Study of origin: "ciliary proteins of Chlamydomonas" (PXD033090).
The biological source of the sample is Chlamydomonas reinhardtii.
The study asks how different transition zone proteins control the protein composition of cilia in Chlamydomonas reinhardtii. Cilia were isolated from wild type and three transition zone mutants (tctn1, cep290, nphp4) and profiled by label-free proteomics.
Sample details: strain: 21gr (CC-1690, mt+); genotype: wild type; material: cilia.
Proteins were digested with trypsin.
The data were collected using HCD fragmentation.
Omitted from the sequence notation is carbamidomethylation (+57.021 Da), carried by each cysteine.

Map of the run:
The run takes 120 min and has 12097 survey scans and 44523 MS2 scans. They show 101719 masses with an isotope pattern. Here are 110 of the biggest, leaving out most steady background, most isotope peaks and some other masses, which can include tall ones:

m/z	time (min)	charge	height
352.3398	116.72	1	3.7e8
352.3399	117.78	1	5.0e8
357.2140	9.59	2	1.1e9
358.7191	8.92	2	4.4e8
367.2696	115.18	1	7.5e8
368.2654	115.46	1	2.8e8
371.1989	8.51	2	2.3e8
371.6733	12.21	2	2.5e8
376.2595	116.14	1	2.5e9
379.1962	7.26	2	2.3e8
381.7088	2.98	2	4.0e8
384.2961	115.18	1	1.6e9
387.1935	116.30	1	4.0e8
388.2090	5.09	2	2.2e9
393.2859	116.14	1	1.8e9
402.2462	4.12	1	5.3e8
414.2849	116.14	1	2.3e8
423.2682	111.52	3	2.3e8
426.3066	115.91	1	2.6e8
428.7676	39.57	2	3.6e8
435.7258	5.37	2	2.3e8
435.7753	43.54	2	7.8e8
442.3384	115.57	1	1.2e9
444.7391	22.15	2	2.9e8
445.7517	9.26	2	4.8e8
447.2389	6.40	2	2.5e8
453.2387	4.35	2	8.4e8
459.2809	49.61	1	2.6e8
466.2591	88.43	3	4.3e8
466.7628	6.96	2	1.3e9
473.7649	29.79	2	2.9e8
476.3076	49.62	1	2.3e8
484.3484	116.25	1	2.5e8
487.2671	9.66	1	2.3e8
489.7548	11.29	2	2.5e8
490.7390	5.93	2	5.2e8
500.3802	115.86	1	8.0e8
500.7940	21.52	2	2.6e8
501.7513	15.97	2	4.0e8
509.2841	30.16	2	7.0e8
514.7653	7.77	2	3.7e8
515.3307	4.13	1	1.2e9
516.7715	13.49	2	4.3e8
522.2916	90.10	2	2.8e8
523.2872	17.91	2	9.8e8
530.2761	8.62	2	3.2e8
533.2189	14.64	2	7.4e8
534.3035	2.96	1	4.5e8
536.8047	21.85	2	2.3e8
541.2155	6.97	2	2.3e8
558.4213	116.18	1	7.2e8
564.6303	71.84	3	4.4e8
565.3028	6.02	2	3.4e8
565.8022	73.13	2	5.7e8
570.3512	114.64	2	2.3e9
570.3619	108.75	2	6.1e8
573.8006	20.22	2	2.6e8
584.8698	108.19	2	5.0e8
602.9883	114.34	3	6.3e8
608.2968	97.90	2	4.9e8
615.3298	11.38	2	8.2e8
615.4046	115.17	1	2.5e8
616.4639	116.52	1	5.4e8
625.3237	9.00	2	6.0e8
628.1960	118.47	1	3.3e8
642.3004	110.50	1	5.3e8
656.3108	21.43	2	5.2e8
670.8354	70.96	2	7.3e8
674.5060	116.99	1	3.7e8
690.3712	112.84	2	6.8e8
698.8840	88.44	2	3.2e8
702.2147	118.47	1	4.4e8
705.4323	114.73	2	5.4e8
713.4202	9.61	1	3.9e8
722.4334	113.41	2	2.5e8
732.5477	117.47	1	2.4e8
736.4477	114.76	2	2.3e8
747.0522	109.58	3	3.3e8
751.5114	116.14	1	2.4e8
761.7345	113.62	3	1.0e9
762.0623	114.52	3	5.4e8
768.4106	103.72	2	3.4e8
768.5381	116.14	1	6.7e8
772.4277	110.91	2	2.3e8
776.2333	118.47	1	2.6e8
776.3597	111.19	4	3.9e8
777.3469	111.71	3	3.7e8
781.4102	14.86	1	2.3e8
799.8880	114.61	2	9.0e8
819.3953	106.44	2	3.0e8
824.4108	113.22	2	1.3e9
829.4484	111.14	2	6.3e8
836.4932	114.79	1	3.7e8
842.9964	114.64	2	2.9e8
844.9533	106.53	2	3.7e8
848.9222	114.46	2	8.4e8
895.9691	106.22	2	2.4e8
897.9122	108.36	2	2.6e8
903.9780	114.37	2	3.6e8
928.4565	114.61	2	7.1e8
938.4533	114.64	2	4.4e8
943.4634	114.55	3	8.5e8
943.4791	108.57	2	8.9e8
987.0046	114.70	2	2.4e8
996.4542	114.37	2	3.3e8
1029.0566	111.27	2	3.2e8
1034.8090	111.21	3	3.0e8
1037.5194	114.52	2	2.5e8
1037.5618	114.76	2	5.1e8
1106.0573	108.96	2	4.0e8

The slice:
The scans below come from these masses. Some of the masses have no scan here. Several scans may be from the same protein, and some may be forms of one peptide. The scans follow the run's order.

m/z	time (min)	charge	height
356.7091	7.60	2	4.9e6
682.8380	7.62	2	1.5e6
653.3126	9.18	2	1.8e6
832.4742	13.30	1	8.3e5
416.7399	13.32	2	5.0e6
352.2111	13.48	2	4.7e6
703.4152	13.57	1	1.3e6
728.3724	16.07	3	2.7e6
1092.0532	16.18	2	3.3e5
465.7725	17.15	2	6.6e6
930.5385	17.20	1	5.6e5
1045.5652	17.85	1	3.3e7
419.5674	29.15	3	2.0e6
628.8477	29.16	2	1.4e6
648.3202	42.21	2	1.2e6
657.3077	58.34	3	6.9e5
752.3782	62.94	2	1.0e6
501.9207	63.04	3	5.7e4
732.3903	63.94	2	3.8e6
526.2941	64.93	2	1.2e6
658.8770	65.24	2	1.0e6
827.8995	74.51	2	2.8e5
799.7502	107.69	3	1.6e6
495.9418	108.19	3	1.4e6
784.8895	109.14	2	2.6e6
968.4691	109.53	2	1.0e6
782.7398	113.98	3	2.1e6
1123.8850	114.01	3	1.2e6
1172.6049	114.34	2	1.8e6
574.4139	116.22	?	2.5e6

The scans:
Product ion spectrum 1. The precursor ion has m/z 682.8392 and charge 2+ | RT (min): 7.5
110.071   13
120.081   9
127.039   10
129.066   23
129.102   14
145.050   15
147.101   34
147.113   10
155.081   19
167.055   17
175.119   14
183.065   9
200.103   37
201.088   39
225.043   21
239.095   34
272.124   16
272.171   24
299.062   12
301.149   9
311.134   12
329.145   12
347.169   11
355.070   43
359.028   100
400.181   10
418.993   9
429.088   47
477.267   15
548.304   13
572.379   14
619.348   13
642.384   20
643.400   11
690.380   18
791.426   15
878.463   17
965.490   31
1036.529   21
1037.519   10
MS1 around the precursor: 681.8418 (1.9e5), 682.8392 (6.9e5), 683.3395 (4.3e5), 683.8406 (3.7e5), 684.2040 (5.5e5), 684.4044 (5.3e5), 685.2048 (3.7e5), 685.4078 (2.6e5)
Likeliest peptide: GAAEASSTAAASATAK
Estimated confidence: confident
From: Protein kinase domain-containing protein (CHLRE_17g739250v5, A0A2K3CRL8)
Labelled peaks:
110.071   13 n/a
120.081   9 n/a
127.039   10 n/a
129.066   23 b2
129.102   14 y1-H2O
145.050   15 n/a
147.101   34 n/a
147.113   10 y1
155.081   19 n/a
167.055   17 n/a
175.119   14 n/a
183.065   9 n/a
200.103   37 b3
201.088   39 n/a
225.043   21 n/a
239.095   34 n/a
272.124   16 int(AAE)
272.171   24 n/a
299.062   12 n/a
301.149   9 a4
311.134   12 b4-H2O
329.145   12 b4
347.169   11 n/a
355.070   43 n/a
359.028   100 n/a
400.181   10 b5
418.993   9 n/a
429.088   47 n/a
477.267   15 y5
548.304   13 y6
572.379   14 n/a
619.348   13 n/a
642.384   20 n/a
643.400   11 n/a
690.380   18 y8
791.426   15 y9
878.463   17 y10
965.490   31 y11
1036.529   21 y12
1037.519   10 n/a

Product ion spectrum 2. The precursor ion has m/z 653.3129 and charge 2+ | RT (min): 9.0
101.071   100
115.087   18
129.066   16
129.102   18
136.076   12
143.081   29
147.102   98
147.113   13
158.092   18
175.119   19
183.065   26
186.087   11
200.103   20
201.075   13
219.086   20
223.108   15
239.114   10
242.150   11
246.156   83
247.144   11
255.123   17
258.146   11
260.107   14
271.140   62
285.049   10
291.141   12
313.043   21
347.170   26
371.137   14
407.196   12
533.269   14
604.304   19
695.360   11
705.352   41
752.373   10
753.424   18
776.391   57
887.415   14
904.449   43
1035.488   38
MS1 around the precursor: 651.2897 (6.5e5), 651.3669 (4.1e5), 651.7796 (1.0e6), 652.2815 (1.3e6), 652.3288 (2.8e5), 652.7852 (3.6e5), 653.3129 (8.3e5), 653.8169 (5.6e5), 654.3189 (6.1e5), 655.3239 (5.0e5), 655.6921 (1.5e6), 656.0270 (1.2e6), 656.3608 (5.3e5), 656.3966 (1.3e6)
Likeliest peptide: AAQMQATATADAR
Estimated confidence: confident
From: Cilia- and flagella-associated protein 100 (FAP100, A8I4E9)
Labelled peaks:
101.071   100 imm Q
115.087   18 a2
129.066   16 n/a
129.102   18 n/a
136.076   12 n/a
143.081   29 b2
147.102   98 n/a
147.113   13 n/a
158.092   18 y1-NH3
175.119   19 y1
183.065   26 n/a
186.087   11 n/a
200.103   20 int(AQ)
201.075   13 n/a
219.086   20 n/a
223.108   15 n/a
239.114   10 n/a
242.150   11 n/a
246.156   83 y2
247.144   11 n/a
255.123   17 n/a
258.146   11 n/a
260.107   14 int(QM)
271.140   62 b3
285.049   10 n/a
291.141   12 n/a
313.043   21 n/a
347.170   26 n/a
371.137   14 n/a
407.196   12 n/a
533.269   14 y5
604.304   19 y6
695.360   11 n/a
705.352   41 y7
752.373   10 n/a
753.424   18 n/a
776.391   57 y8
887.415   14 y9-NH3
904.449   43 y9
1035.488   38 y10

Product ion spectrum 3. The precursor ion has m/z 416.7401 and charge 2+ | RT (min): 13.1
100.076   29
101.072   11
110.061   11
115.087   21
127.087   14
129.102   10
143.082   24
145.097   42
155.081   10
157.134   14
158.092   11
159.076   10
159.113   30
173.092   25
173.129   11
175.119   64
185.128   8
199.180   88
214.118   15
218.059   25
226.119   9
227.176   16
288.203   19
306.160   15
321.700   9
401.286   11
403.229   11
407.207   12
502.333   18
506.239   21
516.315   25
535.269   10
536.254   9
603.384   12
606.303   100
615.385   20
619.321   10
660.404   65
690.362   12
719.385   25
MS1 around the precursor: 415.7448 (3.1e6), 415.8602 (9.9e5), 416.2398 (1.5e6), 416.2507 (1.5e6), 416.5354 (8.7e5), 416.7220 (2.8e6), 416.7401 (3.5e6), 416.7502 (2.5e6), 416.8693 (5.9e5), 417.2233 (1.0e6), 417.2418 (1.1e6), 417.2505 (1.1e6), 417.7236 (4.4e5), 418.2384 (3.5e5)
Likeliest peptide: LIAQTMR
Estimated confidence: confident
From: Cilia- and flagella-associated protein 100 (FAP100, A8I4E9)
Labelled peaks:
100.076   29 n/a
101.072   11 imm Q
110.061   11 n/a
115.087   21 n/a
127.087   14 n/a
129.102   10 n/a
143.082   24 n/a
145.097   42 n/a
155.081   10 n/a
157.134   14 n/a
158.092   11 y1-NH3
159.076   10 n/a
159.113   30 n/a
173.092   25 n/a
173.129   11 n/a
175.119   64 y1
185.128   8 n/a
199.180   88 a2
214.118   15 n/a
218.059   25 n/a
226.119   9 n/a
227.176   16 b2
288.203   19 n/a
306.160   15 y2
321.700   9 n/a
401.286   11 n/a
403.229   11 n/a
407.207   12 y3
502.333   18 n/a
506.239   21 n/a
516.315   25 n/a
535.269   10 y4
536.254   9 n/a
603.384   12 n/a
606.303   100 y5
615.385   20 n/a
619.321   10 n/a
660.404   65 n/a
690.362   12 n/a
719.385   25 y6
Likely also present: ATGTTILR/2 at m/z 416.75, with b2 173.092, y2 288.203, y3 401.286, y4 502.333, y5 603.384, y6 660.404

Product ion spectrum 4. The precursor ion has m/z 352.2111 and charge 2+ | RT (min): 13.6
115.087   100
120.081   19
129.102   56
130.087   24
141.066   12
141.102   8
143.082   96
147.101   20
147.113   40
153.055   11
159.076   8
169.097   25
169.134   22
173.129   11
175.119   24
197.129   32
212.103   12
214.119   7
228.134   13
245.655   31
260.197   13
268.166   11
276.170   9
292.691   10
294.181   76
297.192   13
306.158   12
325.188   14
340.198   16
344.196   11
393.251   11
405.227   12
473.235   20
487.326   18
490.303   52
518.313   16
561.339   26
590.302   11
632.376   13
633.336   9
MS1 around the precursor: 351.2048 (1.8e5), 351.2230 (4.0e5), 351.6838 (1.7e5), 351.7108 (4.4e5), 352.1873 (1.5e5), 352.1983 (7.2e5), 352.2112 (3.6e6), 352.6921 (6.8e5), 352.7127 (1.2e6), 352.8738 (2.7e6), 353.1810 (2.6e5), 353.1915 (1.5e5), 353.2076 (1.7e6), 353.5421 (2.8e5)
Likeliest peptide: AAAPVFK
Estimated confidence: confident
From: Cilia- and flagella-associated protein 100 (FAP100, A8I4E9)
Labelled peaks:
115.087   100 a2
120.081   19 imm F
129.102   56 y1-H2O
130.087   24 y1-NH3
141.066   12 n/a
141.102   8 int(AP-CO)
143.082   96 b2
147.101   20 n/a
147.113   40 y1
153.055   11 n/a
159.076   8 n/a
169.097   25 int(AP)
169.134   22 int(PV-CO)
173.129   11 n/a
175.119   24 n/a
197.129   32 int(PV)
212.103   12 n/a
214.119   7 b3
228.134   13 n/a
245.655   31 y4^2
260.197   13 n/a
268.166   11 int(APV)
276.170   9 y2-H2O
292.691   10 n/a
294.181   76 y2
297.192   13 n/a
306.158   12 n/a
325.188   14 n/a
340.198   16 n/a
344.196   11 int(PVF)
393.251   11 y3
405.227   12 n/a
473.235   20 n/a
487.326   18 n/a
490.303   52 y4
518.313   16 n/a
561.339   26 y5
590.302   11 n/a
632.376   13 y6
633.336   9 n/a

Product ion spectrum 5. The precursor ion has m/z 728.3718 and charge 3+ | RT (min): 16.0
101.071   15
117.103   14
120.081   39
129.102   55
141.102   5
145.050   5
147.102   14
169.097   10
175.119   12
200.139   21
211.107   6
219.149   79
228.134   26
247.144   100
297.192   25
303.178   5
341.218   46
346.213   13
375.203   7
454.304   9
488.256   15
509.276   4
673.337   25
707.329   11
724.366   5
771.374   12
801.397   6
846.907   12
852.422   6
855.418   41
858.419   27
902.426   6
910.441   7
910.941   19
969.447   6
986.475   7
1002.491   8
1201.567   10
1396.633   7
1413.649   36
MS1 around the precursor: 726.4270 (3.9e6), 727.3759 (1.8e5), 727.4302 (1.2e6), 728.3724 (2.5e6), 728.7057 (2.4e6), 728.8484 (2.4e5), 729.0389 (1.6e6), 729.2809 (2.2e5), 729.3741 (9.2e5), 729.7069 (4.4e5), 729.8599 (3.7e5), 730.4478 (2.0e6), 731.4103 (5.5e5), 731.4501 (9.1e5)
Likeliest peptide: VFVQPAKPDSQQGQGQGQQR
Estimated confidence: confident
From: Protein kinase domain-containing protein (CHLRE_17g739250v5, A0A2K3CRL8)
Labelled peaks:
101.071   15 imm Q
117.103   14 n/a
120.081   39 imm F
129.102   55 n/a
141.102   5 int(PA-CO)
145.050   5 n/a
147.102   14 n/a
169.097   10 int(PA)
175.119   12 y1
200.139   21 int(AK)
211.107   6 n/a
219.149   79 a2
228.134   26 int(VQ)
247.144   100 b2
297.192   25 int(PAK)
303.178   5 y2
341.218   46 n/a
346.213   13 b3
375.203   7 int(FVQ)
454.304   9 n/a
488.256   15 y4
509.276   4 int(PAKPD)
673.337   25 y6
707.329   11 y13^2
724.366   5 n/a
771.374   12 y14^2
801.397   6 y7
846.907   12 y16-NH3^2
852.422   6 n/a
855.418   41 y16^2
858.419   27 y8
902.426   6 n/a
910.441   7 y17-H2O^2
910.941   19 y17-NH3^2
969.447   6 y9-NH3
986.475   7 y9
1002.491   8 n/a
1201.567   10 y11
1396.633   7 n/a
1413.649   36 y13

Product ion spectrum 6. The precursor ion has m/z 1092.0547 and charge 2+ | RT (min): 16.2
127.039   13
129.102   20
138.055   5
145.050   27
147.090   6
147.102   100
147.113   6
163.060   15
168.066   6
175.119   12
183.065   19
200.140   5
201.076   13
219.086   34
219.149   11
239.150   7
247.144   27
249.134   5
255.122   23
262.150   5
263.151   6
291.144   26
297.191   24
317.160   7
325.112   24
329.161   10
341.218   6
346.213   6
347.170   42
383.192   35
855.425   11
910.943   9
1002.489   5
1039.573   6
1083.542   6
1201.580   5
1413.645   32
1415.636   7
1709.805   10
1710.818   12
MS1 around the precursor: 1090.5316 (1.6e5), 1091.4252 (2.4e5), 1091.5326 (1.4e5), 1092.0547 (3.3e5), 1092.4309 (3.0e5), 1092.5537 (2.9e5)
Same neutral mass as scan 5, in a different charge state and at about the same time. Shared peaks include that scan's b2, b3, y1, y11, y13 and y16^2.
Likeliest peptide: VFVQPAKPDSQQGQGQGQQR
Estimated confidence: fairly confident
From: Protein kinase domain-containing protein (CHLRE_17g739250v5, A0A2K3CRL8)
Labelled peaks:
127.039   13 n/a
129.102   20 n/a
138.055   5 n/a
145.050   27 n/a
147.090   6 n/a
147.102   100 n/a
147.113   6 n/a
163.060   15 n/a
168.066   6 n/a
175.119   12 y1
183.065   19 n/a
200.140   5 n/a
201.076   13 n/a
219.086   34 n/a
219.149   11 a2
239.150   7 n/a
247.144   27 b2
249.134   5 n/a
255.122   23 n/a
262.150   5 n/a
263.151   6 n/a
291.144   26 n/a
297.191   24 n/a
317.160   7 n/a
325.112   24 n/a
329.161   10 n/a
341.218   6 n/a
346.213   6 b3
347.170   42 n/a
383.192   35 n/a
855.425   11 y16^2
910.943   9 y17-NH3^2
1002.489   5 n/a
1039.573   6 n/a
1083.542   6 parent-NH3^2
1201.580   5 y11
1413.645   32 y13
1415.636   7 n/a
1709.805   10 y16
1710.818   12 y16+i

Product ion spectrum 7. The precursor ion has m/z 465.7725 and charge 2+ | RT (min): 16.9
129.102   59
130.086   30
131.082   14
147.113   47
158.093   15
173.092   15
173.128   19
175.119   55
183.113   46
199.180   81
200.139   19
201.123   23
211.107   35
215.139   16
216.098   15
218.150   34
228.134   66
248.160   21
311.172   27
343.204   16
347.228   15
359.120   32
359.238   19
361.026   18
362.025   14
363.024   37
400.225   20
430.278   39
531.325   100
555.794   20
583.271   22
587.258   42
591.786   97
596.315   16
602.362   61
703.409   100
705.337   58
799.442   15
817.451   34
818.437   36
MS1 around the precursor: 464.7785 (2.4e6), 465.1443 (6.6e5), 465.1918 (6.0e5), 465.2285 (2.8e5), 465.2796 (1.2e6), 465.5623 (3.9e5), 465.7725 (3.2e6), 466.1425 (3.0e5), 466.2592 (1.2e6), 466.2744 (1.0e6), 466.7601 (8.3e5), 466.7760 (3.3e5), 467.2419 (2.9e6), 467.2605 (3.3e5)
Likeliest peptide: LNTATAALR
Estimated confidence: confident
From: Cilia- and flagella-associated protein 100 (FAP100, A8I4E9)
Labelled peaks:
129.102   59 n/a
130.086   30 n/a
131.082   14 n/a
147.113   47 n/a
158.093   15 y1-NH3
173.092   15 int(TA)
173.128   19 n/a
175.119   55 y1
183.113   46 n/a
199.180   81 n/a
200.139   19 a2
201.123   23 n/a
211.107   35 b2-NH3
215.139   16 n/a
216.098   15 int(NT)
218.150   34 n/a
228.134   66 b2
248.160   21 n/a
311.172   27 b3-H2O
343.204   16 y7-H2O^2
347.228   15 n/a
359.120   32 n/a
359.238   19 y3
361.026   18 n/a
362.025   14 n/a
363.024   37 n/a
400.225   20 n/a
430.278   39 y4
531.325   100 y5
555.794   20 n/a
583.271   22 n/a
587.258   42 n/a
591.786   97 n/a
596.315   16 n/a
602.362   61 y6
703.409   100 y7
705.337   58 n/a
799.442   15 y8-H2O
817.451   34 y8
818.437   36 n/a

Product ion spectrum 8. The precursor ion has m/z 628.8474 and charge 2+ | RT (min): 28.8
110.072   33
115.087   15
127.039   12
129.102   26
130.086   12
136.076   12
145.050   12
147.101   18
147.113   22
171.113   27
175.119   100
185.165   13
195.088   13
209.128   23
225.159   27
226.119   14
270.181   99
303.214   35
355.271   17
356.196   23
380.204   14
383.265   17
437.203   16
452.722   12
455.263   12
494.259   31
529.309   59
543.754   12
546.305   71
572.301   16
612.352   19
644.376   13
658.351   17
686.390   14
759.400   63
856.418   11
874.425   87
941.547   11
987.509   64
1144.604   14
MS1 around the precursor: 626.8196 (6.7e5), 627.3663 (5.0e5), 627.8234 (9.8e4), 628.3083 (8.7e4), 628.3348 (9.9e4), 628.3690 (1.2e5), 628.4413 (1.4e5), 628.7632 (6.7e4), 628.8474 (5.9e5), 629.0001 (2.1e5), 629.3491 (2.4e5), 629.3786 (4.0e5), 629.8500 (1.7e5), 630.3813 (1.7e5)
Likeliest peptide: LGVLDTEPEKR
Estimated confidence: confident
From: Protein kinase domain-containing protein (CHLRE_17g739250v5, A0A2K3CRL8)
Labelled peaks:
110.072   33 n/a
115.087   15 n/a
127.039   12 n/a
129.102   26 n/a
130.086   12 n/a
136.076   12 n/a
145.050   12 n/a
147.101   18 n/a
147.113   22 n/a
171.113   27 b2
175.119   100 y1
185.165   13 n/a
195.088   13 n/a
209.128   23 n/a
225.159   27 n/a
226.119   14 n/a
270.181   99 b3
303.214   35 y2
355.271   17 a4
356.196   23 n/a
380.204   14 y6^2
383.265   17 b4
437.203   16 n/a
452.722   12 n/a
455.263   12 n/a
494.259   31 y8^2
529.309   59 y4
543.754   12 n/a
546.305   71 n/a
572.301   16 y10^2
612.352   19 n/a
644.376   13 n/a
658.351   17 y5
686.390   14 n/a
759.400   63 y6
856.418   11 y7-H2O
874.425   87 y7
941.547   11 n/a
987.509   64 y8
1144.604   14 n/a

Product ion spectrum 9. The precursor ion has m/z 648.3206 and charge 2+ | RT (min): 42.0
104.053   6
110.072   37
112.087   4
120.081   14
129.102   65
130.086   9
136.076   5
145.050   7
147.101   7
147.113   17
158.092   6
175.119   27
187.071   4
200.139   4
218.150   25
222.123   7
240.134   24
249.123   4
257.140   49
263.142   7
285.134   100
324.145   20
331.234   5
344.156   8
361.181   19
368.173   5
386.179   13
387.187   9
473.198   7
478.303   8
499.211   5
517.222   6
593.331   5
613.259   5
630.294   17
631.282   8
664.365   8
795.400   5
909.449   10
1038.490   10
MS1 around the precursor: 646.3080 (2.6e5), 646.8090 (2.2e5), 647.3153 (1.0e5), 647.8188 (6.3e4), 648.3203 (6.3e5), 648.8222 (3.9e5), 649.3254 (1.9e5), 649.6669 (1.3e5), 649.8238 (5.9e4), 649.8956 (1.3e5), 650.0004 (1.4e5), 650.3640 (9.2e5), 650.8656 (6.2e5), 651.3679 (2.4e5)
Likeliest peptide: EKENMADFIAK
Estimated confidence: confident
From: Cilia- and flagella-associated protein 100 (FAP100, A8I4E9)
Labelled peaks:
104.053   6 imm M
110.072   37 n/a
112.087   4 n/a
120.081   14 imm F
129.102   65 y1-H2O
130.086   9 y1-NH3
136.076   5 n/a
145.050   7 n/a
147.101   7 n/a
147.113   17 y1
158.092   6 n/a
175.119   27 n/a
187.071   4 n/a
200.139   4 y2-H2O
218.150   25 y2
222.123   7 n/a
240.134   24 b2-H2O
249.123   4 n/a
257.140   49 n/a
263.142   7 n/a
285.134   100 n/a
324.145   20 n/a
331.234   5 y3
344.156   8 n/a
361.181   19 n/a
368.173   5 n/a
386.179   13 n/a
387.187   9 b3
473.198   7 n/a
478.303   8 y4
499.211   5 n/a
517.222   6 n/a
593.331   5 y5
613.259   5 n/a
630.294   17 n/a
631.282   8 n/a
664.365   8 y6
795.400   5 y7
909.449   10 y8
1038.490   10 y9

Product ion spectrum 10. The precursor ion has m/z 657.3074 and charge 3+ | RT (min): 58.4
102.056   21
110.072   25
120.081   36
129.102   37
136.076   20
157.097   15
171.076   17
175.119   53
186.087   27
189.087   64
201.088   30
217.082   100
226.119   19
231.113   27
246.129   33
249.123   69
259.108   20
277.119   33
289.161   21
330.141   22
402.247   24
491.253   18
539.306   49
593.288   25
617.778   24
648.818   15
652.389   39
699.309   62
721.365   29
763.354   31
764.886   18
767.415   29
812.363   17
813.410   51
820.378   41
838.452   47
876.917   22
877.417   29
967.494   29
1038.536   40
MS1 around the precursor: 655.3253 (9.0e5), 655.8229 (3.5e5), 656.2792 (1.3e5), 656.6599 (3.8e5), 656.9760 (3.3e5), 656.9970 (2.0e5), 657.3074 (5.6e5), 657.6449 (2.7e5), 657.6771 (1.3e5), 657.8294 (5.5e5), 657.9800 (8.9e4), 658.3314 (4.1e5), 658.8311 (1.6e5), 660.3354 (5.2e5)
Likeliest peptide: SELNKYEEQLEDCRR picked at isotope +1
Estimated confidence: confident
From: Cilia- and flagella-associated protein 100 (FAP100, A8I4E9)
Labelled peaks:
102.056   21 imm E
110.072   25 n/a
120.081   36 n/a
129.102   37 n/a
136.076   20 imm Y
157.097   15 n/a
171.076   17 n/a
175.119   53 y1
186.087   27 n/a
189.087   64 a2
201.088   30 n/a
217.082   100 b2
226.119   19 n/a
231.113   27 n/a
246.129   33 y3^2
249.123   69 n/a
259.108   20 n/a
277.119   33 n/a
289.161   21 n/a
330.141   22 n/a
402.247   24 n/a
491.253   18 y3
539.306   49 n/a
593.288   25 n/a
617.778   24 y9^2
648.818   15 n/a
652.389   39 n/a
699.309   62 y10^2
721.365   29 n/a
763.354   31 y11^2
764.886   18 n/a
767.415   29 n/a
812.363   17 n/a
813.410   51 n/a
820.378   41 y12^2
838.452   47 n/a
876.917   22 y13^2
877.417   29 y13^2+i
967.494   29 n/a
1038.536   40 n/a

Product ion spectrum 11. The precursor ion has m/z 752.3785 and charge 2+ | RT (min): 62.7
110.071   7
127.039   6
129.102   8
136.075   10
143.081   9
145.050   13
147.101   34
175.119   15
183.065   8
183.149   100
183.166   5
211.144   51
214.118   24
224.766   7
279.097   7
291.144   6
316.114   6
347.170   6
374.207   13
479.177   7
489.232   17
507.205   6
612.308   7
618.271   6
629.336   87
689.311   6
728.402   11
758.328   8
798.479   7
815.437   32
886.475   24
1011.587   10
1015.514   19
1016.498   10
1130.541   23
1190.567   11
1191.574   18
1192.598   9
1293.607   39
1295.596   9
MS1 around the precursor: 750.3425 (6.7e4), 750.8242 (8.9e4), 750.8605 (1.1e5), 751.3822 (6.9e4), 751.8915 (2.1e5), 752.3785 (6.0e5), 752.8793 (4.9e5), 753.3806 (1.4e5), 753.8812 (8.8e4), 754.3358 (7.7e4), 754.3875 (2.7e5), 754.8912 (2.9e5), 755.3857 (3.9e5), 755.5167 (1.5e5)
Likeliest peptide: PIYDEASVPGTAAGR
Estimated confidence: confident
From: Cilia- and flagella-associated protein 100 (FAP100, A8I4E9)
Labelled peaks:
110.071   7 n/a
127.039   6 n/a
129.102   8 n/a
136.075   10 imm Y
143.081   9 int(AA)
145.050   13 n/a
147.101   34 n/a
175.119   15 y1
183.065   8 n/a
183.149   100 a2
183.166   5 n/a
211.144   51 b2
214.118   24 n/a
224.766   7 n/a
279.097   7 int(YD)
291.144   6 n/a
316.114   6 int(DEA)
347.170   6 n/a
374.207   13 b3
479.177   7 int(YDEA)
489.232   17 b4
507.205   6 n/a
612.308   7 y7-NH3
618.271   6 b5
629.336   87 y7
689.311   6 b6
728.402   11 y8
758.328   8 b7-H2O
798.479   7 n/a
815.437   32 y9
886.475   24 y10
1011.587   10 n/a
1015.514   19 y11
1016.498   10 n/a
1130.541   23 b11
1190.567   11 n/a
1191.574   18 n/a
1192.598   9 n/a
1293.607   39 y13
1295.596   9 n/a

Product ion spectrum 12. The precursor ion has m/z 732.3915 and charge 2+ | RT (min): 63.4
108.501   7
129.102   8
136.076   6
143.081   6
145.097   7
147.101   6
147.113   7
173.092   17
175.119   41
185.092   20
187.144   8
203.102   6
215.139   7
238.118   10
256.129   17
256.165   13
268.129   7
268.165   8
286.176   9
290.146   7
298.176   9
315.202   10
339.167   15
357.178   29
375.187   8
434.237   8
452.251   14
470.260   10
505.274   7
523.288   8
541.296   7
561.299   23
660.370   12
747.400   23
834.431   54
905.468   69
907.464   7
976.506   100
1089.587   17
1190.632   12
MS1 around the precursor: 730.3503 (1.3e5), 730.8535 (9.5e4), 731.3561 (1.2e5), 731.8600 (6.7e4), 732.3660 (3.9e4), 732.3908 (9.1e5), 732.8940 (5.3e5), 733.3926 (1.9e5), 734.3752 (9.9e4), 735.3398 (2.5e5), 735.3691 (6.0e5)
Likeliest peptide: ATTTLAASSVGTLDR
Estimated confidence: confident
From: Cilia- and flagella-associated protein 100 (FAP100, A8I4E9)
Labelled peaks:
108.501   7 n/a
129.102   8 n/a
136.076   6 n/a
143.081   6 int(AA)
145.097   7 a2
147.101   6 n/a
147.113   7 n/a
173.092   17 b2
175.119   41 y1
185.092   20 int(TT-H2O)
187.144   8 int(TL-CO)
203.102   6 int(TT)
215.139   7 int(TL)
238.118   10 n/a
256.129   17 b3-H2O
256.165   13 int(LAA)
268.129   7 n/a
268.165   8 int(TLA-H2O)
286.176   9 int(TLA)
290.146   7 y2
298.176   9 n/a
315.202   10 n/a
339.167   15 n/a
357.178   29 b4-H2O
375.187   8 b4
434.237   8 n/a
452.251   14 n/a
470.260   10 b5-H2O
505.274   7 n/a
523.288   8 n/a
541.296   7 b6-H2O
561.299   23 y5
660.370   12 y6
747.400   23 y7
834.431   54 y8
905.468   69 y9
907.464   7 n/a
976.506   100 y10
1089.587   17 y11
1190.632   12 y12

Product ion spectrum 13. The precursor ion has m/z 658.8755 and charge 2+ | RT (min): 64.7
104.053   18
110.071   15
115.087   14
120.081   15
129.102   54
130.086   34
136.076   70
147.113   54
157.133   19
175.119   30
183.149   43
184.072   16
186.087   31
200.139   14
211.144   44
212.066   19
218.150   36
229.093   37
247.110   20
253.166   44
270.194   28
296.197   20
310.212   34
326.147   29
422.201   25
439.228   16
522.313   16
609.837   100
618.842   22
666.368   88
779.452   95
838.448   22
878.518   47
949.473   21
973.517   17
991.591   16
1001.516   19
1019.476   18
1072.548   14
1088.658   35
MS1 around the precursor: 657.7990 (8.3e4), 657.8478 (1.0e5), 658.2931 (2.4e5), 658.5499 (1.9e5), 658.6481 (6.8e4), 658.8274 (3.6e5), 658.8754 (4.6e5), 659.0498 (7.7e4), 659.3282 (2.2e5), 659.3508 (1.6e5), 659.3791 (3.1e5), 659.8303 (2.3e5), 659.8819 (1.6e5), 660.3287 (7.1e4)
Likeliest peptide: NNPLVLGSPHIR
Estimated confidence: confident
From: Protein kinase domain-containing protein (CHLRE_17g739250v5, A0A2K3CRL8)
Labelled peaks:
104.053   18 n/a
110.071   15 imm H
115.087   14 n/a
120.081   15 n/a
129.102   54 n/a
130.086   34 n/a
136.076   70 n/a
147.113   54 n/a
157.133   19 n/a
175.119   30 y1
183.149   43 n/a
184.072   16 n/a
186.087   31 n/a
200.139   14 n/a
211.144   44 n/a
212.066   19 b2-NH3
218.150   36 n/a
229.093   37 b2
247.110   20 n/a
253.166   44 n/a
270.194   28 y2-H2O
296.197   20 n/a
310.212   34 int(PLV)
326.147   29 b3
422.201   25 b4-NH3
439.228   16 b4
522.313   16 y4
609.837   100 n/a
618.842   22 n/a
666.368   88 y6
779.452   95 y7
838.448   22 n/a
878.518   47 y8
949.473   21 n/a
973.517   17 n/a
991.591   16 y9
1001.516   19 n/a
1019.476   18 n/a
1072.548   14 n/a
1088.658   35 y10

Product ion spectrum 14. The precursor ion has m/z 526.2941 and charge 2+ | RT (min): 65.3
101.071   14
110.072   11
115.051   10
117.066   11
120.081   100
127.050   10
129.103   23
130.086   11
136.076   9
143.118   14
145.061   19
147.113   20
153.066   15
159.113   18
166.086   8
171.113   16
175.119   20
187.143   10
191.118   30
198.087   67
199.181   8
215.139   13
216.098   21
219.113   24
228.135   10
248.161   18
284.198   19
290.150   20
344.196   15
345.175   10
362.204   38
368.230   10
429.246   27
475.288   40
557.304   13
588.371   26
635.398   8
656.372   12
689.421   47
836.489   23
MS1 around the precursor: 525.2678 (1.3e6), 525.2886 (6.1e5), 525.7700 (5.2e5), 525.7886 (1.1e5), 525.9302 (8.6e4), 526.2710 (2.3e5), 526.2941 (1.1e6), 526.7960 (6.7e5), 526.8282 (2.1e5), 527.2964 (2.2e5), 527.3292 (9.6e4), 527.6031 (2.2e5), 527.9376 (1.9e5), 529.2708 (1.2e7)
Likeliest peptide: GSAFTIINTK
Estimated confidence: confident
From: Protein kinase domain-containing protein (CHLRE_17g739250v5, A0A2K3CRL8)
Labelled peaks:
101.071   14 n/a
110.072   11 n/a
115.051   10 n/a
117.066   11 a2
120.081   100 imm F
127.050   10 b2-H2O
129.103   23 y1-H2O
130.086   11 y1-NH3
136.076   9 n/a
143.118   14 n/a
145.061   19 b2
147.113   20 y1
153.066   15 n/a
159.113   18 n/a
166.086   8 n/a
171.113   16 n/a
175.119   20 n/a
187.143   10 int(TI-CO)
191.118   30 int(AF-CO)
198.087   67 b3-H2O
199.181   8 n/a
215.139   13 int(TI)
216.098   21 b3
219.113   24 int(AF)
228.135   10 int(IN)
248.161   18 y2
284.198   19 n/a
290.150   20 n/a
344.196   15 y3-H2O
345.175   10 y3-NH3
362.204   38 y3
368.230   10 n/a
429.246   27 n/a
475.288   40 y4
557.304   13 n/a
588.371   26 y5
635.398   8 n/a
656.372   12 n/a
689.421   47 y6
836.489   23 y7

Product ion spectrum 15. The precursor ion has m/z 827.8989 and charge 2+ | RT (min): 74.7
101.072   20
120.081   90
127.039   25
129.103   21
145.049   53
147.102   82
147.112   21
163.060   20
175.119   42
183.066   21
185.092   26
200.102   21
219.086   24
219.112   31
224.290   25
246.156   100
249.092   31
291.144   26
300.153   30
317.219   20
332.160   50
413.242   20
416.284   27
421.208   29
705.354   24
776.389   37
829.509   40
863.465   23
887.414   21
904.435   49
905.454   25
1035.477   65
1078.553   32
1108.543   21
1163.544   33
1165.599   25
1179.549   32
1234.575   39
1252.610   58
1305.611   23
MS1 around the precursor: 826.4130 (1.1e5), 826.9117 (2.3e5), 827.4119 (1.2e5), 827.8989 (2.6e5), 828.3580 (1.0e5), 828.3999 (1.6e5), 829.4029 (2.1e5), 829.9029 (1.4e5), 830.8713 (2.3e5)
Relative to scan 2, this peptide measures about 349.17 Da heavier. Shared peaks include scan 2's y1, y2, y7, y8, y9 and y10.
Likeliest peptide: TTFAAQMQATATADAR
Estimated confidence: confident
From: Cilia- and flagella-associated protein 100 (FAP100, A8I4E9)
Labelled peaks:
101.072   20 imm Q
120.081   90 imm F
127.039   25 n/a
129.103   21 n/a
145.049   53 n/a
147.102   82 n/a
147.112   21 n/a
163.060   20 n/a
175.119   42 y1
183.066   21 n/a
185.092   26 b2-H2O
200.102   21 int(AQ)
219.086   24 n/a
219.112   31 int(FA)
224.290   25 n/a
246.156   100 y2
249.092   31 n/a
291.144   26 n/a
300.153   30 n/a
317.219   20 n/a
332.160   50 b3-H2O
413.242   20 n/a
416.284   27 n/a
421.208   29 b4
705.354   24 y7
776.389   37 y8
829.509   40 n/a
863.465   23 n/a
887.414   21 y9-NH3
904.435   49 y9
905.454   25 n/a
1035.477   65 y10
1078.553   32 n/a
1108.543   21 n/a
1163.544   33 y11
1165.599   25 n/a
1179.549   32 n/a
1234.575   39 y12
1252.610   58 n/a
1305.611   23 y13

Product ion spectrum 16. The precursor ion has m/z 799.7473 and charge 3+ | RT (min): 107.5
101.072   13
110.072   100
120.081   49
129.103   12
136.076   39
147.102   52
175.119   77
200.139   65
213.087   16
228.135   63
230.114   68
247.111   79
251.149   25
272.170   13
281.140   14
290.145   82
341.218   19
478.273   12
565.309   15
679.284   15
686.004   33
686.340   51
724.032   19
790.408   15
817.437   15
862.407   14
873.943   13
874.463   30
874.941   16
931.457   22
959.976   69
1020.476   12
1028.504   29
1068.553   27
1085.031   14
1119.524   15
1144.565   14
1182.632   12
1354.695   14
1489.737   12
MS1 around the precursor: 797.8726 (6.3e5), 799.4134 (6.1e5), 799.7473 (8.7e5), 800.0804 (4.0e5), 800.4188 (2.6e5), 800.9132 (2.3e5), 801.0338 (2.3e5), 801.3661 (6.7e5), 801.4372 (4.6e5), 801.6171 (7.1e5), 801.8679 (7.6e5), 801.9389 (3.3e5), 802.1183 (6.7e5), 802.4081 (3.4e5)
Likeliest peptide: NILHGDLTGTNVLLTASDRDDR picked at isotope +1
Estimated confidence: fairly confident
From: Protein kinase domain-containing protein (CHLRE_17g739250v5, A0A2K3CRL8)
Labelled peaks:
101.072   13 n/a
110.072   100 imm H
120.081   49 n/a
129.103   12 n/a
136.076   39 n/a
147.102   52 n/a
175.119   77 y1
200.139   65 a2
213.087   16 n/a
228.135   63 b2
230.114   68 n/a
247.111   79 n/a
251.149   25 int(LH)
272.170   13 n/a
281.140   14 y4^2
290.145   82 y2
341.218   19 b3
478.273   12 b4
565.309   15 n/a
679.284   15 n/a
686.004   33 y19^3
686.340   51 y19^3+i
724.032   19 n/a
790.408   15 n/a
817.437   15 b16^2
862.407   14 n/a
873.943   13 y16^2
874.463   30 n/a
874.941   16 n/a
931.457   22 y17^2
959.976   69 y18^2
1020.476   12 n/a
1028.504   29 y19^2
1068.553   27 n/a
1085.031   14 y20^2
1119.524   15 b11-NH3
1144.565   14 y10-NH3
1182.632   12 n/a
1354.695   14 n/a
1489.737   12 n/a

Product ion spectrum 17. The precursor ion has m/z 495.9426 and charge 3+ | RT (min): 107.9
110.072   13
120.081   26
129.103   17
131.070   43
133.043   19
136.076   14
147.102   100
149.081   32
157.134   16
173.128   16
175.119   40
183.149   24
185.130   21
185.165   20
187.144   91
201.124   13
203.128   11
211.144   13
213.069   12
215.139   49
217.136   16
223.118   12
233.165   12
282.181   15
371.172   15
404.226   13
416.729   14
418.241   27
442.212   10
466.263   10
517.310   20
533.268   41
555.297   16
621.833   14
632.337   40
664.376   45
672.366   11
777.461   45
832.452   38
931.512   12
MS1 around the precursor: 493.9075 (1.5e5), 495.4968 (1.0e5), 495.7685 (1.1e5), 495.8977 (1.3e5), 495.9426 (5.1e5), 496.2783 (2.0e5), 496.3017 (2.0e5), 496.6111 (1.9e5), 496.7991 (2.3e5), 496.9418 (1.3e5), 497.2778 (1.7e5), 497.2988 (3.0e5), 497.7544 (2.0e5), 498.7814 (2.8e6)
Likeliest peptide: CPIALVSLVDKDR
Estimated confidence: confident
From: Protein kinase domain-containing protein (CHLRE_17g739250v5, A0A2K3CRL8)
Labelled peaks:
110.072   13 n/a
120.081   26 n/a
129.103   17 n/a
131.070   43 n/a
133.043   19 a1
136.076   14 n/a
147.102   100 n/a
149.081   32 n/a
157.134   16 n/a
173.128   16 n/a
175.119   40 y1
183.149   24 n/a
185.130   21 n/a
185.165   20 n/a
187.144   91 n/a
201.124   13 n/a
203.128   11 n/a
211.144   13 n/a
213.069   12 n/a
215.139   49 n/a
217.136   16 n/a
223.118   12 n/a
233.165   12 n/a
282.181   15 int(PIA)
371.172   15 b3
404.226   13 n/a
416.729   14 y7^2
418.241   27 y3
442.212   10 b4
466.263   10 y8^2
517.310   20 n/a
533.268   41 y4
555.297   16 b5
621.833   14 n/a
632.337   40 y5
664.376   45 n/a
672.366   11 n/a
777.461   45 n/a
832.452   38 y7
931.512   12 y8

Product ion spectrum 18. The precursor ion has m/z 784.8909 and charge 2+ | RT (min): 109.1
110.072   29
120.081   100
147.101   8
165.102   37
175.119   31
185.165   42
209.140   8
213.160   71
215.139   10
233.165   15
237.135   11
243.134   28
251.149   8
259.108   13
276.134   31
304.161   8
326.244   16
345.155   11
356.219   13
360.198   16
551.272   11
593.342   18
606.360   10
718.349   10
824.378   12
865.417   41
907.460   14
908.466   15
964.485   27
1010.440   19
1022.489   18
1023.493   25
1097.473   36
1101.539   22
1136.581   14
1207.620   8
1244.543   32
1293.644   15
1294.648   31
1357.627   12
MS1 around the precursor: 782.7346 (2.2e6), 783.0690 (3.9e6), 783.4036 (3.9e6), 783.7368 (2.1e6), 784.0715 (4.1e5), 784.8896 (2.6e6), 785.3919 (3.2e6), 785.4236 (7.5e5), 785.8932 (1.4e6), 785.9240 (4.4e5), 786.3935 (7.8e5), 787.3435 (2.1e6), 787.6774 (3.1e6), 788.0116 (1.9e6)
Likeliest peptide: FQSAIDAQDAFSIR
Estimated confidence: fairly confident
From: Protein kinase domain-containing protein (CHLRE_17g739250v5, A0A2K3CRL8)
Labelled peaks:
110.072   29 n/a
120.081   100 imm F
147.101   8 n/a
165.102   37 n/a
175.119   31 y1
185.165   42 n/a
209.140   8 n/a
213.160   71 n/a
215.139   10 n/a
233.165   15 n/a
237.135   11 n/a
243.134   28 n/a
251.149   8 n/a
259.108   13 b2-NH3
276.134   31 b2
304.161   8 n/a
326.244   16 n/a
345.155   11 b3-H2O
356.219   13 n/a
360.198   16 n/a
551.272   11 n/a
593.342   18 y5
606.360   10 n/a
718.349   10 n/a
824.378   12 n/a
865.417   41 n/a
907.460   14 y8
908.466   15 y8+i
964.485   27 n/a
1010.440   19 n/a
1022.489   18 y9
1023.493   25 n/a
1097.473   36 n/a
1101.539   22 n/a
1136.581   14 n/a
1207.620   8 n/a
1244.543   32 n/a
1293.644   15 y12
1294.648   31 n/a
1357.627   12 n/a
Likely also present: VLLFSGEYVEEER/2 at m/z 785.39, with b2 213.160, y2 304.161, b3 326.244, y6 824.378, y8 1010.440, y9 1097.473, y10 1244.543, y11 1357.627

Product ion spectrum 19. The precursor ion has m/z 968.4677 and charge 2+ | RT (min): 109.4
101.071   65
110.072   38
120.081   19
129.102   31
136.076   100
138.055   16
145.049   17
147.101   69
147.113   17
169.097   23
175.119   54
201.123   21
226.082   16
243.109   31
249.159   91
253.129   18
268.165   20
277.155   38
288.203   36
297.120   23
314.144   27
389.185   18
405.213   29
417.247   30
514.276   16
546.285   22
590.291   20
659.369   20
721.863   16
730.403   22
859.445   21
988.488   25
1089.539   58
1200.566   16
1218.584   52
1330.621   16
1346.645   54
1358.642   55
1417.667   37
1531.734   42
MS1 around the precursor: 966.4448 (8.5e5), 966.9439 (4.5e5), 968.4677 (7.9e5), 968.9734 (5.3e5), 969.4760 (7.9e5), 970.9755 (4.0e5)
Likeliest peptide: YIQNAQETEEALEELR
Estimated confidence: confident
From: Cilia- and flagella-associated protein 100 (FAP100, A8I4E9)
Labelled peaks:
101.071   65 imm Q
110.072   38 n/a
120.081   19 n/a
129.102   31 n/a
136.076   100 imm Y
138.055   16 n/a
145.049   17 n/a
147.101   69 n/a
147.113   17 n/a
169.097   23 n/a
175.119   54 y1
201.123   21 n/a
226.082   16 n/a
243.109   31 int(QN)
249.159   91 a2
253.129   18 n/a
268.165   20 n/a
277.155   38 b2
288.203   36 y2
297.120   23 n/a
314.144   27 int(QNA)
389.185   18 n/a
405.213   29 b3
417.247   30 y3
514.276   16 n/a
546.285   22 y4
590.291   20 b5
659.369   20 y5
721.863   16 n/a
730.403   22 y6
859.445   21 y7
988.488   25 y8
1089.539   58 y9
1200.566   16 y10-H2O
1218.584   52 y10
1330.621   16 n/a
1346.645   54 y11
1358.642   55 n/a
1417.667   37 y12
1531.734   42 y13

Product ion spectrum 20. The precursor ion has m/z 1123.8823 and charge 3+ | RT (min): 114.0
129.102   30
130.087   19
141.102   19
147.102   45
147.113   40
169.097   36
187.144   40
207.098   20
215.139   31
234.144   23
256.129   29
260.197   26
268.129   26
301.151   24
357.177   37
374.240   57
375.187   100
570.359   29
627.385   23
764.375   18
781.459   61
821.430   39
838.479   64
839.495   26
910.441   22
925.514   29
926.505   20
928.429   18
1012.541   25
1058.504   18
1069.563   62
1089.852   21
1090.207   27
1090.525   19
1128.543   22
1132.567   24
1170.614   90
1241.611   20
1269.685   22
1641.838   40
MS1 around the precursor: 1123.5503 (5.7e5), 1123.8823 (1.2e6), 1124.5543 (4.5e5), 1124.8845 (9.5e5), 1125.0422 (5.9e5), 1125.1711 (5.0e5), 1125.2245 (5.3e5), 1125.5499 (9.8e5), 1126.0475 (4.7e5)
Likeliest peptide: TLENEGAFTLSM[+15.9949]GSSNAPTSSVTGSSGPGGPVNLK picked at isotope +2
Estimated confidence: fairly confident
From: Cilia- and flagella-associated protein 100 (FAP100, A8I4E9)
Labelled peaks:
129.102   30 y1-H2O
130.087   19 y1-NH3
141.102   19 int(AP-CO)
147.102   45 n/a
147.113   40 y1
169.097   36 int(AP)
187.144   40 a2
207.098   20 n/a
215.139   31 b2
234.144   23 n/a
256.129   29 n/a
260.197   26 y2
268.129   26 n/a
301.151   24 n/a
357.177   37 int(LEN)
374.240   57 y3
375.187   100 int(TSSV)
570.359   29 y5
627.385   23 y6
764.375   18 n/a
781.459   61 y8
821.430   39 y18^2
838.479   64 y9
839.495   26 n/a
910.441   22 n/a
925.514   29 y10
926.505   20 n/a
928.429   18 n/a
1012.541   25 y11
1058.504   18 b10-H2O
1069.563   62 y12
1089.852   21 n/a
1090.207   27 n/a
1090.525   19 n/a
1128.543   22 n/a
1132.567   24 n/a
1170.614   90 y13
1241.611   20 n/a
1269.685   22 y14
1641.838   40 y18

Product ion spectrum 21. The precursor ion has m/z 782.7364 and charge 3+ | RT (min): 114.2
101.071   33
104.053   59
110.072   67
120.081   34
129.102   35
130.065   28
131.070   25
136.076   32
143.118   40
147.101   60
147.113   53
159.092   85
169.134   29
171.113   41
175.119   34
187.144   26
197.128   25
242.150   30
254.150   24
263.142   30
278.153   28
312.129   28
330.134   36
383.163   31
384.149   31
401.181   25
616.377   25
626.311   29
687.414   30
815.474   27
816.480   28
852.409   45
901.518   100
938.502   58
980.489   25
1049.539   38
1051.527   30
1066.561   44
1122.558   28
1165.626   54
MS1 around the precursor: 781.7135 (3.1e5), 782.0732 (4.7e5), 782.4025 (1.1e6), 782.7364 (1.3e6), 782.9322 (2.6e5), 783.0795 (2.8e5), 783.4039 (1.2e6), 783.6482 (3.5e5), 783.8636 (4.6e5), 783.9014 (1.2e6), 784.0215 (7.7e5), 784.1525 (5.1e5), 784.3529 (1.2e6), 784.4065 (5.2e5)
Likeliest peptide: MDAEAQGLQGQVSTLQASIVAAR picked at isotope +2
Estimated confidence: tentative
Lower-ranked matches: MDAEAQGLQ[+0.9840]GQVSTLQASIVAAR picked at isotope +1 [doubtful]; MDAEAQ[+0.9840]GLQGQVSTLQASIVAAR picked at isotope +1 [doubtful]; MDAEAQGLQGQ[+0.9840]VSTLQASIVAAR picked at isotope +1 [doubtful]
Deamidation and a 13C precursor both add about 1 Da.
From: Cilia- and flagella-associated protein 100 (FAP100, A8I4E9), if the peptide is right
Labelled peaks for the leading candidate:
101.071   33 imm Q
104.053   59 imm M
110.072   67 n/a
120.081   34 n/a
129.102   35 n/a
130.065   28 n/a
131.070   25 n/a
136.076   32 n/a
143.118   40 n/a
147.101   60 n/a
147.113   53 n/a
159.092   85 n/a
169.134   29 n/a
171.113   41 n/a
175.119   34 y1
187.144   26 n/a
197.128   25 n/a
242.150   30 n/a
254.150   24 n/a
263.142   30 n/a
278.153   28 n/a
312.129   28 n/a
330.134   36 n/a
383.163   31 n/a
384.149   31 n/a
401.181   25 n/a
616.377   25 y6
626.311   29 n/a
687.414   30 y7
815.474   27 y8
816.480   28 y8+i
852.409   45 n/a
901.518   100 n/a
938.502   58 n/a
980.489   25 n/a
1049.539   38 n/a
1051.527   30 n/a
1066.561   44 n/a
1122.558   28 n/a
1165.626   54 n/a

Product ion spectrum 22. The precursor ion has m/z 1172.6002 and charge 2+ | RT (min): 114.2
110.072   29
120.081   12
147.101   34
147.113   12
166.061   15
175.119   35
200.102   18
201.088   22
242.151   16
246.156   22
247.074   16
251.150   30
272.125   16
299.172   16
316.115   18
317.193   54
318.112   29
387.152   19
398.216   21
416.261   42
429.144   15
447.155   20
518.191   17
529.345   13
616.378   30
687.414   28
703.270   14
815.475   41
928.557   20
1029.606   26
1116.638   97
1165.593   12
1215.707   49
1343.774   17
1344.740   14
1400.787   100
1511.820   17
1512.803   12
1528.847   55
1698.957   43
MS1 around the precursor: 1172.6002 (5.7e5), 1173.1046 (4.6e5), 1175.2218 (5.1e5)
Likeliest peptide: MDAEAQGLQGQVSTLQASIVAAR
Estimated confidence: confident
From: Cilia- and flagella-associated protein 100 (FAP100, A8I4E9)
Labelled peaks:
110.072   29 n/a
120.081   12 n/a
147.101   34 n/a
147.113   12 n/a
166.061   15 n/a
175.119   35 y1
200.102   18 int(AQ)
201.088   22 int(AE)
242.151   16 int(LQ)
246.156   22 y2
247.074   16 b2
251.150   30 n/a
272.125   16 int(AEA)
299.172   16 int(QGL)
316.115   18 int(DAE)
317.193   54 y3
318.112   29 b3
387.152   19 int(DAEA)
398.216   21 n/a
416.261   42 y4
429.144   15 b4-H2O
447.155   20 b4
518.191   17 b5
529.345   13 y5
616.378   30 y6
687.414   28 y7
703.270   14 b7
815.475   41 y8
928.557   20 y9
1029.606   26 y10
1116.638   97 y11
1165.593   12 n/a
1215.707   49 y12
1343.774   17 y13
1344.740   14 n/a
1400.787   100 y14
1511.820   17 y15-NH3
1512.803   12 n/a
1528.847   55 y15
1698.957   43 y17

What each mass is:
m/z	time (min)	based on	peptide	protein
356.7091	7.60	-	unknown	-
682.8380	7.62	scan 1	GAAEASSTAAASATAK	Protein kinase domain-containing protein (A0A2K3CRL8)
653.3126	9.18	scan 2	AAQMQATATADAR	FAP100
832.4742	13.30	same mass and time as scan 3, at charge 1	LIAQTMR	FAP100
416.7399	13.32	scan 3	LIAQTMR	FAP100
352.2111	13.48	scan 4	AAAPVFK	FAP100
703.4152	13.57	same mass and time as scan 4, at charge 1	AAAPVFK	FAP100
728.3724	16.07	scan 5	VFVQPAKPDSQQGQGQGQQR	Protein kinase domain-containing protein (A0A2K3CRL8)
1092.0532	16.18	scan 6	VFVQPAKPDSQQGQGQGQQR	Protein kinase domain-containing protein (A0A2K3CRL8)
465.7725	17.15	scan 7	LNTATAALR	FAP100
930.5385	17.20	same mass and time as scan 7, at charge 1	LNTATAALR	FAP100
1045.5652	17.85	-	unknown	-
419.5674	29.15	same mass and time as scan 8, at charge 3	LGVLDTEPEKR	Protein kinase domain-containing protein (A0A2K3CRL8)
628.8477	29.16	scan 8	LGVLDTEPEKR	Protein kinase domain-containing protein (A0A2K3CRL8)
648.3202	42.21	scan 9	EKENMADFIAK	FAP100
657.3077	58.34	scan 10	SELNKYEEQLEDCRR picked at isotope +1	FAP100
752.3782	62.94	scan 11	PIYDEASVPGTAAGR	FAP100
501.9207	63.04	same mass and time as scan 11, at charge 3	PIYDEASVPGTAAGR	FAP100
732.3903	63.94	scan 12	ATTTLAASSVGTLDR	FAP100
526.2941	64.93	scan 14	GSAFTIINTK	Protein kinase domain-containing protein (A0A2K3CRL8)
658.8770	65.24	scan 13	NNPLVLGSPHIR	Protein kinase domain-containing protein (A0A2K3CRL8)
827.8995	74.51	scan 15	TTFAAQMQATATADAR	FAP100
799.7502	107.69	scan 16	NILHGDLTGTNVLLTASDRDDR picked at isotope +1	Protein kinase domain-containing protein (A0A2K3CRL8)
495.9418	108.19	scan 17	CPIALVSLVDKDR	Protein kinase domain-containing protein (A0A2K3CRL8)
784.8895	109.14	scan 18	FQSAIDAQDAFSIR	Protein kinase domain-containing protein (A0A2K3CRL8)
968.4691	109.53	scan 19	YIQNAQETEEALEELR	FAP100
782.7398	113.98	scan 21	MDAEAQGLQGQVSTLQASIVAAR picked at isotope +2 (only a guess)	FAP100, if the peptide is right
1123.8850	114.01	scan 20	TLENEGAFTLSM[+15.9949]GSSNAPTSSVTGSSGPGGPVNLK picked at isotope +2	FAP100
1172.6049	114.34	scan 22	MDAEAQGLQGQVSTLQASIVAAR	FAP100
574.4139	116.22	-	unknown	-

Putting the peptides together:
- Scans 1, 5, 6, 8, 13, 14, 16, 17 and 18: 8 peptides of Protein kinase domain-containing protein (CHLRE_17g739250v5, A0A2K3CRL8). These scans cover residues 13-28, 90-100, 114-126, 172-183, 317-350, 424-433 and 596-617 of its 742 residues.
- Scans 2, 3, 4, 7, 9, 10, 11, 12, 15, 19, 20 and 22: 12 peptides of Cilia- and flagella-associated protein 100 (FAP100, A8I4E9). These scans cover residues 2-16, 54-60, 65-80, 94-108, 111-121, 202-225, 352-367, 377-399, 409-443 and 530-536 of its 576 residues. Scan 21 may belong here too.